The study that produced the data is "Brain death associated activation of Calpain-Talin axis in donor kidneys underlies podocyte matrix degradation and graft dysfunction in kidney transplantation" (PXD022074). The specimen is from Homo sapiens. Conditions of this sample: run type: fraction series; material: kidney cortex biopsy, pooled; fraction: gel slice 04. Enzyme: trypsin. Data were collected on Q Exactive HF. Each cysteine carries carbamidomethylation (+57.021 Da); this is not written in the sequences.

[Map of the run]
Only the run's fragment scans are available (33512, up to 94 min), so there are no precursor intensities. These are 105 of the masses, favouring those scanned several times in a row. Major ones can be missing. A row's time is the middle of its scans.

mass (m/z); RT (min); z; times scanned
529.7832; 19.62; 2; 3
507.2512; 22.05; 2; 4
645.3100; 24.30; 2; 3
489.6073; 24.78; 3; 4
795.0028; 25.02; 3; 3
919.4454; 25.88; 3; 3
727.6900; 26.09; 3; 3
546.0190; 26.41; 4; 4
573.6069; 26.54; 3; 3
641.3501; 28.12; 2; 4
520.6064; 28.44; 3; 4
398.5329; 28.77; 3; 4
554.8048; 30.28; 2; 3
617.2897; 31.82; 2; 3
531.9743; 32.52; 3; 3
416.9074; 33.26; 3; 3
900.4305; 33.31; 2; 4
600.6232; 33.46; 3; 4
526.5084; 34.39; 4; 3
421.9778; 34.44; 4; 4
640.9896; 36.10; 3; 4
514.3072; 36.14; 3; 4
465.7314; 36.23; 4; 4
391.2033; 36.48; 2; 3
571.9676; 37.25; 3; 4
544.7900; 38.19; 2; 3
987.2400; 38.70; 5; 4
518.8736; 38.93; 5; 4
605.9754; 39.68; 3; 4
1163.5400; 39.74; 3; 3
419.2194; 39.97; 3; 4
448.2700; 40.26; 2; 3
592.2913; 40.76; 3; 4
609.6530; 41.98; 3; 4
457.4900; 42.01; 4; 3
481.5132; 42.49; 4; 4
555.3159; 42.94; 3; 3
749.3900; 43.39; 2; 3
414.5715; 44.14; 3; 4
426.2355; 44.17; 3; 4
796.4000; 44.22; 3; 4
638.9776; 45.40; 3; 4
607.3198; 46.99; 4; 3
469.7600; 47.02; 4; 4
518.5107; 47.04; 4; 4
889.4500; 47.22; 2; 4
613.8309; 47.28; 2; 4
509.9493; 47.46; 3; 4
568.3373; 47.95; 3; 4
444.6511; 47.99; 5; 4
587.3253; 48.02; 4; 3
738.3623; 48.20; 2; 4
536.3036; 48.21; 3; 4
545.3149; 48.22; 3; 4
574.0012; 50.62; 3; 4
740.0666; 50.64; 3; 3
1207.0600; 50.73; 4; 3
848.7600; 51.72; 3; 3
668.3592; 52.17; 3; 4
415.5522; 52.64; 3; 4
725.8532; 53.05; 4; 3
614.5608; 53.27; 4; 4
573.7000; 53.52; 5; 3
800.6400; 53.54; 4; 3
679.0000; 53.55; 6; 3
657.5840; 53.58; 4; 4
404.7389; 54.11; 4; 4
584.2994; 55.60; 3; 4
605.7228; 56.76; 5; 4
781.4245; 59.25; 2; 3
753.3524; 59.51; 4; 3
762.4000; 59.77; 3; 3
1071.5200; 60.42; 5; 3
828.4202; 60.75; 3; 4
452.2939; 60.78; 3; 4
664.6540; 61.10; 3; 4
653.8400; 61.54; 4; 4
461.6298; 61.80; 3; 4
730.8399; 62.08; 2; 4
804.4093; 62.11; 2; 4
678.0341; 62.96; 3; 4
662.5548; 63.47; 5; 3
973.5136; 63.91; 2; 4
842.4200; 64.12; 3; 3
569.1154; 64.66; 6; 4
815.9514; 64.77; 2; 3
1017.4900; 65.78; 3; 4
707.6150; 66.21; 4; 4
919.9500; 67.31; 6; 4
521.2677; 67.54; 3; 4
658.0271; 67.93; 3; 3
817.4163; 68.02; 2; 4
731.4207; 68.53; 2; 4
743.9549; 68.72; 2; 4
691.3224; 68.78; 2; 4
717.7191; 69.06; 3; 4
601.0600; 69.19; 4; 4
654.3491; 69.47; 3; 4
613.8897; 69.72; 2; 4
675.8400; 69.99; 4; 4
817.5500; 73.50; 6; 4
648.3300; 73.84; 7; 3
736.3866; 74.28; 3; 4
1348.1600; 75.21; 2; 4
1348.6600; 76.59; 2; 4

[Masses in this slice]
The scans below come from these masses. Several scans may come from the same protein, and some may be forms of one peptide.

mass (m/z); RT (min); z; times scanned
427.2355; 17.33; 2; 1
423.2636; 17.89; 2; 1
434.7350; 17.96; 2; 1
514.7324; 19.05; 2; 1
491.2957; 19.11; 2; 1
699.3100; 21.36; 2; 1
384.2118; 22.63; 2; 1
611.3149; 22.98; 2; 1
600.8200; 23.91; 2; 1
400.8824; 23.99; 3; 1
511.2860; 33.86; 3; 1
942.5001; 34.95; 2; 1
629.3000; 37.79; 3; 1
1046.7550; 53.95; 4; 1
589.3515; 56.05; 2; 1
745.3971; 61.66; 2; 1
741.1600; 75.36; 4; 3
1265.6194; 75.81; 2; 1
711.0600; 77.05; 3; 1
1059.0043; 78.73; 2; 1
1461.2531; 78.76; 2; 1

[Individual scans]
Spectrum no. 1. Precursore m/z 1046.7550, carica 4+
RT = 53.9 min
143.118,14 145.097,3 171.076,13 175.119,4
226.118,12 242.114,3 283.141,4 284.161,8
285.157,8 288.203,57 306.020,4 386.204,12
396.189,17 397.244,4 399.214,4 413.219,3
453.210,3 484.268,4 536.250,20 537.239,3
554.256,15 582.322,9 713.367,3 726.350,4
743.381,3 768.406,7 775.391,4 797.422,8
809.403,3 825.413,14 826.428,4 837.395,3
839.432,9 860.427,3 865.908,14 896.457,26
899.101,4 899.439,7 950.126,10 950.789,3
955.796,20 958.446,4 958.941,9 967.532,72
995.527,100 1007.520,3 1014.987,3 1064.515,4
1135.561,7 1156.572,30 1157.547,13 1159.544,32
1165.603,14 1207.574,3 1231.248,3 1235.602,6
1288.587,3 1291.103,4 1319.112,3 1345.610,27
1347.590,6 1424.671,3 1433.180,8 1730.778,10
Putative peptide: KAADWLFSADVSRPPGSTVYTCMLNHRGGTESDLTVSR picked at isotope +2 (30%); alternatively KAADWLFSADVSRPPGSTVYTCMLN(+0.98)HRGGTESDLTVSR picked at isotope +1 (25%); alternatively SATTAMPPPVPNGNLHQHDPQDLRHNGNVVVAGRPSCSR (5%)
Protein: Sarcosine dehydrogenase, mitochondrial (SARDH, Q9UL12), if the peptide is right
Identified fragments for the leading candidate: 175.12 -> y1 | 1007.52 -> y9 | 1064.52 -> y10 | 386.20 -> b4 | 958.45 -> y17-NH3²⁺ | 1319.11 -> b24-NH3²⁺ | 958.94 -> y17-NH3²⁺ isotope

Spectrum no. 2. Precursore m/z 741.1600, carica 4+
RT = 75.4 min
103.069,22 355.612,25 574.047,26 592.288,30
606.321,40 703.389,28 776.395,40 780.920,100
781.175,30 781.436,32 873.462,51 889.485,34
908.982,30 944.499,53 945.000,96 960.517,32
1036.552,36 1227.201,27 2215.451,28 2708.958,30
Putative peptide: no reliable match

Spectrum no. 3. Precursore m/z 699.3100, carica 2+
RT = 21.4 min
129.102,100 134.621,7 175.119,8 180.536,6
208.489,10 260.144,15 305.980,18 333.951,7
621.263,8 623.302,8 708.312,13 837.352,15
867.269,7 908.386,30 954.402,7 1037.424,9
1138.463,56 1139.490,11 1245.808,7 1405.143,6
Putative peptide: MKTEAESNSNMR (99%)
Protein: Pericentriolar material 1 protein (PCM1, Q15154)
Identified fragments: 175.12 -> y1 | 708.31 -> y6 | 837.35 -> y7 | 908.39 -> y8 | 1037.42 -> y9 | 1138.46 -> y10 | 260.14 -> b2

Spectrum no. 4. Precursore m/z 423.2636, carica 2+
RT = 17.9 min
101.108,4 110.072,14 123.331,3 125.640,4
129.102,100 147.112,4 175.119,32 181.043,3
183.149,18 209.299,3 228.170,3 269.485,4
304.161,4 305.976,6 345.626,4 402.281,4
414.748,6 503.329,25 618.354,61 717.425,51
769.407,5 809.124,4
Putative peptide: KVDTVKR (99%)
Protein: Ubiquitin carboxyl-terminal hydrolase 9X (USP9X, Q93008) (or a close relative)
Identified fragments: 175.12 -> y1 | 402.28 -> y3 | 503.33 -> y4 | 618.35 -> y5 | 717.43 -> y6 | 228.17 -> b2 | 101.11 -> a1 | 414.75 -> p-NH3²⁺

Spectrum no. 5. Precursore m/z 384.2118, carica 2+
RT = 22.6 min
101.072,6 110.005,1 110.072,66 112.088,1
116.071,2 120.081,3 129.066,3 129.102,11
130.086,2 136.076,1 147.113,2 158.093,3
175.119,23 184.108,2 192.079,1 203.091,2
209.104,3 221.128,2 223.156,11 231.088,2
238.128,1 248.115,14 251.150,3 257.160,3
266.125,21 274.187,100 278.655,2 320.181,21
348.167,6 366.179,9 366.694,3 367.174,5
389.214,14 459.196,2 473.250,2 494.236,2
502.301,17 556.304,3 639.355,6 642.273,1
Putative peptide: GAHIDVR (99%)
Protein: Ankyrin repeat and KH domain-containing protein 1 (ANKHD1, Q8IWZ3) (or a close relative)
Identified fragments: 175.12 -> y1 | 274.19 -> y2 | 389.21 -> y3 | 502.30 -> y4 | 639.36 -> y5 | 320.18 -> y5²⁺ | 129.07 -> b2 | 266.13 -> b3 | 494.24 -> b5 | 158.09 -> y1-NH3 | 257.16 -> y2-NH3 | 248.12 -> b3-H2O | 101.07 -> a2 | 238.13 -> a3 | 209.10 -> int. AH | 223.16 -> int. HI-CO | 251.15 -> int. HI | 366.18 -> int. HID | 110.07 -> immonium H | 112.09 -> immonium R-NH3

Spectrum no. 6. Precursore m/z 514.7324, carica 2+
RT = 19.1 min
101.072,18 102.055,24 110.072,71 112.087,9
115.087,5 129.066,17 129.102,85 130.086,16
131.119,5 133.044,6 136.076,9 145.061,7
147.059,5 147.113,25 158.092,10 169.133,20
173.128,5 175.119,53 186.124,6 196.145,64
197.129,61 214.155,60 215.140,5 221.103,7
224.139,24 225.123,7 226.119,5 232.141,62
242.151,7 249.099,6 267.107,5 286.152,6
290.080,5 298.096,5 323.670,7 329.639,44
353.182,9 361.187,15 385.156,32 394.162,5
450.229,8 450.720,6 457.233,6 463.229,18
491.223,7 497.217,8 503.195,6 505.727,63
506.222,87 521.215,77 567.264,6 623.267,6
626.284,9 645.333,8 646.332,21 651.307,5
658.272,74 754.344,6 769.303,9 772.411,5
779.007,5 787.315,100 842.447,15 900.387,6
Putative peptide: QIEHCEGR (99%)
Protein: Desmoplakin (DSP, P15924)
Identified fragments: 175.12 -> y1 | 232.14 -> y2 | 361.19 -> y3 | 521.22 -> y4 | 658.27 -> y5 | 329.64 -> y5²⁺ | 787.32 -> y6 | 394.16 -> y6²⁺ | 242.15 -> b2 | 158.09 -> y1-NH3 | 769.30 -> y6-H2O | 385.16 -> y6-H2O²⁺ | 224.14 -> b2-H2O | 225.12 -> b2-NH3 | 353.18 -> b3-H2O | 491.22 -> b4-NH3 | 101.07 -> a1 | 214.16 -> a2 | 505.73 -> p-H2O²⁺ | 506.22 -> p-NH3²⁺ | 249.10 -> int. EH-H2O | 267.11 -> int. EH | 290.08 -> int. CE | 298.10 -> int. HC | 102.06 -> immonium E | 110.07 -> immonium H | 112.09 -> immonium R-NH3 | 133.04 -> immonium C(cam)

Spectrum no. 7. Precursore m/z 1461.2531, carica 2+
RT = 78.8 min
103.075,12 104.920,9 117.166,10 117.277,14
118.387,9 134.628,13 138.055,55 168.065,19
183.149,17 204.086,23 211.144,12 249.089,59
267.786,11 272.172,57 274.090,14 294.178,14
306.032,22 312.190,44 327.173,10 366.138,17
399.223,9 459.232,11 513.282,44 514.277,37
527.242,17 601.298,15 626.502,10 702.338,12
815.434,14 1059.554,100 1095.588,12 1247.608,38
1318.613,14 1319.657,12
Putative peptide: TM(+15.99)PLTSTSLTIGSLALAGMPFLTGFYSK (90%)
Protein: NADH-ubiquinone oxidoreductase chain 5 (MT-ND5, P03915)
Identified fragments: 601.30 -> y5 | 702.34 -> y6 | 815.43 -> y7 | 1059.55 -> y9 | 1247.61 -> y11 | 249.09 -> b2 | 459.23 -> b4 | 527.24 -> y4-NH3 | 312.19 -> int. PLT | 399.22 -> int. PLTS

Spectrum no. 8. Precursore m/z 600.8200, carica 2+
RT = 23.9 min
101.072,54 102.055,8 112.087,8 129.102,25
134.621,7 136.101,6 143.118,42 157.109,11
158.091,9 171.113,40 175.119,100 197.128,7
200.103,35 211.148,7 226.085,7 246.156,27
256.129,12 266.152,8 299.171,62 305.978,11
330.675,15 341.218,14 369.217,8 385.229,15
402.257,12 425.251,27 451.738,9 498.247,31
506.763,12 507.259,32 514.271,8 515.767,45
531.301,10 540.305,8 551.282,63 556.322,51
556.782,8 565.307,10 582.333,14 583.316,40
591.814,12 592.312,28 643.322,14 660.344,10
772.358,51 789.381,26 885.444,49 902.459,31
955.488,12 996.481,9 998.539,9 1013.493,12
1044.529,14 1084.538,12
Putative peptide: VAQLEEERAR (99%)
Protein: Myosin-14 (MYH14, Q7Z406)
Identified fragments: 175.12 -> y1 | 246.16 -> y2 | 402.26 -> y3 | 531.30 -> y4 | 660.34 -> y5 | 330.68 -> y5²⁺ | 789.38 -> y6 | 451.74 -> y7²⁺ | 515.77 -> y8²⁺ | 551.28 -> y9²⁺ | 171.11 -> b2 | 299.17 -> b3 | 955.49 -> b8 | 157.11 -> y1-H2O | 158.09 -> y1-NH3 | 385.23 -> y3-NH3 | 514.27 -> y4-NH3 | 643.32 -> y5-NH3 | 772.36 -> y6-NH3 | 885.44 -> y7-NH3 | 1013.49 -> y8-NH3 | 506.76 -> y8-H2O²⁺ | 507.26 -> y8-NH3²⁺ | 1084.54 -> y9-NH3 | 143.12 -> a2 | 591.81 -> p-H2O²⁺ | 592.31 -> p-NH3²⁺ | 200.10 -> int. AQ | 101.07 -> immonium Q | 102.06 -> immonium E | 112.09 -> immonium R-NH3

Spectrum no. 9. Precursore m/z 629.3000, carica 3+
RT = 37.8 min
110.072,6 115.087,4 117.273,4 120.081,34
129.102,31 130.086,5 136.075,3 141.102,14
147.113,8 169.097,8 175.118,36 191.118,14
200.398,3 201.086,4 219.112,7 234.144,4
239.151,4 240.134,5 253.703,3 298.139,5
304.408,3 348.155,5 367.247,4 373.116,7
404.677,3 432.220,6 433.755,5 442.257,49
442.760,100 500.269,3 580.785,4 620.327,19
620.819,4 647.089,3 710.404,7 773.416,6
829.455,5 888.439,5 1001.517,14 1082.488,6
Putative peptide: none found

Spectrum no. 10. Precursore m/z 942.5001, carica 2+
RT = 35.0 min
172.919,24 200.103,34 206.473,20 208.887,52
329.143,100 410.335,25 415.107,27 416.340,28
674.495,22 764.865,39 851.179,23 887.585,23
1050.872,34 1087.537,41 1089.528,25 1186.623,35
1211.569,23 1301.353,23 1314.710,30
Putative peptide: AQELQKVQELQQQSAR (90%)
Protein: Myosin-14 (MYH14, Q7Z406)
Identified fragments: 1087.54 -> y9 | 1186.62 -> y10 | 1314.71 -> y11 | 200.10 -> b2 | 329.14 -> b3

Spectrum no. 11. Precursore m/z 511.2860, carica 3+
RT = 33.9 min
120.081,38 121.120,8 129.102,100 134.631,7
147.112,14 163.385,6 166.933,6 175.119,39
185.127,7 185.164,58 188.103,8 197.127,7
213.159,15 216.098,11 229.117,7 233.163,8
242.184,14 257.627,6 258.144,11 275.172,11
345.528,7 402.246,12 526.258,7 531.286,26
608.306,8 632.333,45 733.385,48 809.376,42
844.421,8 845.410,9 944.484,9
Putative peptide: LKNTLTQTTENLR (98%)
Protein: Desmoplakin (DSP, P15924)
Identified fragments: 175.12 -> y1 | 402.25 -> y3 | 531.29 -> y4 | 632.33 -> y5 | 733.39 -> y6 | 242.18 -> b2 | 844.42 -> y7-NH3 | 944.48 -> y8-H2O

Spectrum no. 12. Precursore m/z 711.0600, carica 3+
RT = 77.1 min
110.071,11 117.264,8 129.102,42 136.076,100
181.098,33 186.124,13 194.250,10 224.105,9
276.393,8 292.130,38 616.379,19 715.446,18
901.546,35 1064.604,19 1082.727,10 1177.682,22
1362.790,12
Putative peptide: YQYAELGKLYSVVSQLIR picked at isotope +1 (90%)
Protein: Ubiquitin carboxyl-terminal hydrolase 9X (USP9X, Q93008) (or a close relative)
Identified fragments: 616.38 -> y5 | 715.45 -> y6 | 901.55 -> y8 | 1064.60 -> y9 | 1177.68 -> y10 | 1362.79 -> y12 | 292.13 -> b2 | 186.12 -> int. GK | 136.08 -> immonium Y

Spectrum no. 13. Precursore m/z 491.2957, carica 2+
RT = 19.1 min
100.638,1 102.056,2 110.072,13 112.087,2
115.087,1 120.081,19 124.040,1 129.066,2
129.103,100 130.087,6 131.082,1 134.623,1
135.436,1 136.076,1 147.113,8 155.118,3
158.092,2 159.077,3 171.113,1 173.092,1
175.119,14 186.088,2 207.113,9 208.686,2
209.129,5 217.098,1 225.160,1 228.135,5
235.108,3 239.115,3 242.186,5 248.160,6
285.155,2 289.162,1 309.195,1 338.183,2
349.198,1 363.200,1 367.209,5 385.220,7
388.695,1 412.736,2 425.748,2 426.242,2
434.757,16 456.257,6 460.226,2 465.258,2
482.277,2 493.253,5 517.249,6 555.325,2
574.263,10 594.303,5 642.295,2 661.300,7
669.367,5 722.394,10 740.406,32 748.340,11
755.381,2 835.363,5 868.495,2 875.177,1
Putative peptide: IKANVAHTK (99%)
Protein: Ubiquitin carboxyl-terminal hydrolase 9X (USP9X, Q93008)
Identified fragments: 147.11 -> y1 | 248.16 -> y2 | 385.22 -> y3 | 456.26 -> y4 | 555.33 -> y5 | 669.37 -> y6 | 740.41 -> y7 | 868.50 -> y8 | 434.76 -> y8²⁺ | 242.19 -> b2 | 129.10 -> y1-H2O | 130.09 -> y1-NH3 | 367.21 -> y3-H2O | 722.39 -> y7-H2O | 425.75 -> y8-H2O²⁺ | 426.24 -> y8-NH3²⁺ | 225.16 -> b2-NH3 | 285.16 -> int. ANV | 110.07 -> immonium H
Looks chimeric with: FSSSGGGGGGGR (2+, m/z 491.72): 175.12 -> y1 | 235.11 -> b2 | 289.16 -> y3 | 460.23 -> y6 | 517.25 -> y7 | 661.30 -> y9 | 835.36 -> y11

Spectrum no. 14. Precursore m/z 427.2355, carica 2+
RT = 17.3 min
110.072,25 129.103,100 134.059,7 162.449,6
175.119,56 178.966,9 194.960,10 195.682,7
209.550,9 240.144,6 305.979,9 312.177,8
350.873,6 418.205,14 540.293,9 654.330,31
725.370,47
Putative peptide: KANVEHR (99%)
Protein: Ankyrin repeat and KH domain-containing protein 1 (ANKHD1, Q8IWZ3) (or a close relative)
Identified fragments: 175.12 -> y1 | 312.18 -> y2 | 540.29 -> y4 | 654.33 -> y5 | 725.37 -> y6 | 110.07 -> immonium H

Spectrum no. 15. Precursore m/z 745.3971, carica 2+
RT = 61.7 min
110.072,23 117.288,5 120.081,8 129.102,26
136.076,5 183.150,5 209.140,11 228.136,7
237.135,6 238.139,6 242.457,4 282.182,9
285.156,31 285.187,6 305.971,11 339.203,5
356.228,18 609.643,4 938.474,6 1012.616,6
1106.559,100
Putative peptide: GVAGVPAEFSIWTR (75%)
Protein: Filamin-C (FLNC, Q14315), if the peptide is right
Identified fragments: 938.47 -> y7 | 1106.56 -> y9 | 228.14 -> b3 | 285.16 -> b4 | 129.10 -> a2 | 120.08 -> immonium F

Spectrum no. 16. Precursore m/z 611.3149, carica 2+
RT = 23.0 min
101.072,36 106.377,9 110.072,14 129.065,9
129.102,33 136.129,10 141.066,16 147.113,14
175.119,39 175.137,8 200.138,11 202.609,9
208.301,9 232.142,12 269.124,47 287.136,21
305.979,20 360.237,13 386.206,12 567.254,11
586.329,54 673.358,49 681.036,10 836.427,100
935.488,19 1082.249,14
Putative peptide: GTQVYSPEKGR (99%)
Protein: U5 small nuclear ribonucleoprotein 200 kDa helicase (SNRNP200, O75643)
Identified fragments: 175.12 -> y1 | 232.14 -> y2 | 360.24 -> y3 | 586.33 -> y5 | 673.36 -> y6 | 836.43 -> y7 | 935.49 -> y8 | 287.14 -> b3 | 386.21 -> b4 | 141.07 -> b2-H2O | 269.12 -> b3-H2O | 101.07 -> immonium Q

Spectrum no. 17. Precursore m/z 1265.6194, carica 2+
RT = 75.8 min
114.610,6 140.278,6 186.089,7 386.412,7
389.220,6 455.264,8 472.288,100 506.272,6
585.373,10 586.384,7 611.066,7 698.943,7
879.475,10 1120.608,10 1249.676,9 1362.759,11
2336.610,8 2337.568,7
Putative peptide: NAGATCYMNSVIQQLYMIPSIR (60%)
Protein: Ubiquitin carboxyl-terminal hydrolase 9X (USP9X, Q93008) (or a close relative), if the peptide is right
Identified fragments: 472.29 -> y4 | 585.37 -> y5 | 879.48 -> y7 | 186.09 -> b2 | 455.26 -> y4-NH3

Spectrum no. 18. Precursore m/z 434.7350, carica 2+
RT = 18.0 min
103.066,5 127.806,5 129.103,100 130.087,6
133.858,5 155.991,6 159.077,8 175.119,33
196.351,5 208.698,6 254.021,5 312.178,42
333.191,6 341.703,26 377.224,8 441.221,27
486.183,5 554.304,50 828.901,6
Putative peptide: DAKIEHR (99%)
Protein: Ankyrin repeat and KH domain-containing protein 1 (ANKHD1, Q8IWZ3)
Identified fragments: 175.12 -> y1 | 312.18 -> y2 | 441.22 -> y3 | 554.30 -> y4 | 341.70 -> y5²⁺ | 377.22 -> y6²⁺ | 333.19 -> y5-NH3²⁺ | 159.08 -> a2

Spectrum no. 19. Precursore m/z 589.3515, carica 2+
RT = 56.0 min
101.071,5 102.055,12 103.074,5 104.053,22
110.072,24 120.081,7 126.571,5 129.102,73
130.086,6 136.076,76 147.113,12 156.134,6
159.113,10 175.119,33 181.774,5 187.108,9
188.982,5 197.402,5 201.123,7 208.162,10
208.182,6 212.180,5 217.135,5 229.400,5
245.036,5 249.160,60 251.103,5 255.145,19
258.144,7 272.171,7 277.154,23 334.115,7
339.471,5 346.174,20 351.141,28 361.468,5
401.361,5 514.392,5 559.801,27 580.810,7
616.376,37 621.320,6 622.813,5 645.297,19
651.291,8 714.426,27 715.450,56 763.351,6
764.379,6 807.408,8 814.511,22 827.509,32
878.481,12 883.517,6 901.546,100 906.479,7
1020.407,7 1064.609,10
Putative peptide: LYSVVSQLIR (99%)
Protein: Ubiquitin carboxyl-terminal hydrolase 9X (USP9X, Q93008) (or a close relative)
Identified fragments: 175.12 -> y1 | 616.38 -> y5 | 715.45 -> y6 | 814.51 -> y7 | 901.55 -> y8 | 1064.61 -> y9 | 277.15 -> b2 | 346.17 -> b3-H2O | 249.16 -> a2 | 159.11 -> int. SV-CO | 187.11 -> int. SV | 251.10 -> int. YS | 101.07 -> immonium Q | 136.08 -> immonium Y

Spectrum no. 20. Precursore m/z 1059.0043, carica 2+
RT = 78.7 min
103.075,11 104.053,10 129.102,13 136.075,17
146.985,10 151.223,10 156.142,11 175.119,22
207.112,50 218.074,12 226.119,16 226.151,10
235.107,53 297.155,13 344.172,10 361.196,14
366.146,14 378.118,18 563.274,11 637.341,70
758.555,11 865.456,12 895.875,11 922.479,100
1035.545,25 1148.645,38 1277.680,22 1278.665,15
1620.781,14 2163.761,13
Putative peptide: AYMMDDLELIGLDYLWR (99%)
Protein: Ubiquitin carboxyl-terminal hydrolase 9X (USP9X, Q93008)
Identified fragments: 175.12 -> y1 | 361.20 -> y2 | 637.34 -> y4 | 865.46 -> y6 | 922.48 -> y7 | 1035.55 -> y8 | 1148.65 -> y9 | 1277.68 -> y10 | 235.11 -> b2 | 366.15 -> b3 | 344.17 -> y2-NH3 | 207.11 -> a2 | 104.05 -> immonium M | 136.08 -> immonium Y

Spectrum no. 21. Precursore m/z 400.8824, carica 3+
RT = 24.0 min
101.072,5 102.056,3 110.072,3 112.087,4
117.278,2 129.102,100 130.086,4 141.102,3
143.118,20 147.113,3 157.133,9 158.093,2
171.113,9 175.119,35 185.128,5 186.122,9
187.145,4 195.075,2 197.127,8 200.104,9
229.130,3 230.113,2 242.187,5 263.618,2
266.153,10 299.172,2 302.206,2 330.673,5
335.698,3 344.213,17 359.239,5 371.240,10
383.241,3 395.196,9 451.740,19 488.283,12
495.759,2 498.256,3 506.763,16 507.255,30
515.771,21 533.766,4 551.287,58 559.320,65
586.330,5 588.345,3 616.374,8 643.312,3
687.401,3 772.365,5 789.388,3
The same neutral mass as scan 8, at another charge and at about the same time. Recurring here: that scan's b2, b3, y1, y5²⁺, y6, y7²⁺, y8²⁺ and y9²⁺.
Putative peptide: VAQLEEERAR (99%)
Protein: Myosin-14 (MYH14, Q7Z406)
Identified fragments: 175.12 -> y1 | 266.15 -> y4²⁺ | 330.67 -> y5²⁺ | 789.39 -> y6 | 395.20 -> y6²⁺ | 451.74 -> y7²⁺ | 515.77 -> y8²⁺ | 551.29 -> y9²⁺ | 171.11 -> b2 | 299.17 -> b3 | 158.09 -> y1-NH3 | 229.13 -> y2-NH3 | 643.31 -> y5-NH3 | 772.37 -> y6-NH3 | 506.76 -> y8-H2O²⁺ | 507.26 -> y8-NH3²⁺ | 143.12 -> a2 | 200.10 -> int. AQ | 101.07 -> immonium Q | 102.06 -> immonium E | 112.09 -> immonium R-NH3

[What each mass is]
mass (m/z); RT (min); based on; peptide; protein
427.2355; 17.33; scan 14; KANVEHR; ANKHD1 (or a close relative)
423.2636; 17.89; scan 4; KVDTVKR; USP9X (or a close relative)
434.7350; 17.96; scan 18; DAKIEHR; ANKHD1
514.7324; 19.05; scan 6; QIEHCEGR; DSP
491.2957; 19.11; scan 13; IKANVAHTK; USP9X
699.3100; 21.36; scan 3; MKTEAESNSNMR; PCM1
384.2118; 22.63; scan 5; GAHIDVR; ANKHD1 (or a close relative)
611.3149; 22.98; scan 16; GTQVYSPEKGR; SNRNP200
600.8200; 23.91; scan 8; VAQLEEERAR; MYH14
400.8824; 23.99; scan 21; VAQLEEERAR; MYH14
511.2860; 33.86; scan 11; LKNTLTQTTENLR; DSP
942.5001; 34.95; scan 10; AQELQKVQELQQQSAR; MYH14
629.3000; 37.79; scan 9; no label; -
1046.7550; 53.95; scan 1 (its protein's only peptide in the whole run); KAADWLFSADVSRPPGSTVYTCMLNHRGGTESDLTVSR picked at isotope +2 (only a guess); SARDH, if the peptide is right (rests on one peptide)
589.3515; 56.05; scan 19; LYSVVSQLIR; USP9X (or a close relative)
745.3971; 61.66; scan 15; GVAGVPAEFSIWTR (uncertain); FLNC, if the peptide is right
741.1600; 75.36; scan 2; no label; -
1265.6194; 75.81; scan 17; NAGATCYMNSVIQQLYMIPSIR (uncertain); USP9X (or a close relative), if the peptide is right
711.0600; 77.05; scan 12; YQYAELGKLYSVVSQLIR picked at isotope +1; USP9X (or a close relative)
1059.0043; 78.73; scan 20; AYMMDDLELIGLDYLWR; USP9X
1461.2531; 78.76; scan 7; TM(+15.99)PLTSTSLTIGSLALAGMPFLTGFYSK; MT-ND5

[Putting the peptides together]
- Scans 4, 12, 13, 19 and 20: 5 peptides of Ubiquitin carboxyl-terminal hydrolase 9X (USP9X, Q93008). These scans cover residues 760-776, 923-931, 1777-1783 and 2220-2237 of its 2554 residues. 3 of the peptides could also come from a close relative. Scan 17 may belong here too.
- Scans 5, 14 and 18: 3 peptides of Ankyrin repeat and KH domain-containing protein 1 (ANKHD1, Q8IWZ3). These scans cover residues 1078-1084, 1247-1253 and 1315-1321 of its 2542 residues. 2 of the peptides could also come from a close relative.
- Scans 6 and 11: 2 peptides of Desmoplakin (DSP, P15924). These scans cover residues 678-685 and 1412-1424 of its 2871 residues.
- Scans 8, 10 and 21: 2 peptides of Myosin-14 (MYH14, Q7Z406). These scans cover residues 875-890 and 899-908 of its 1995 residues.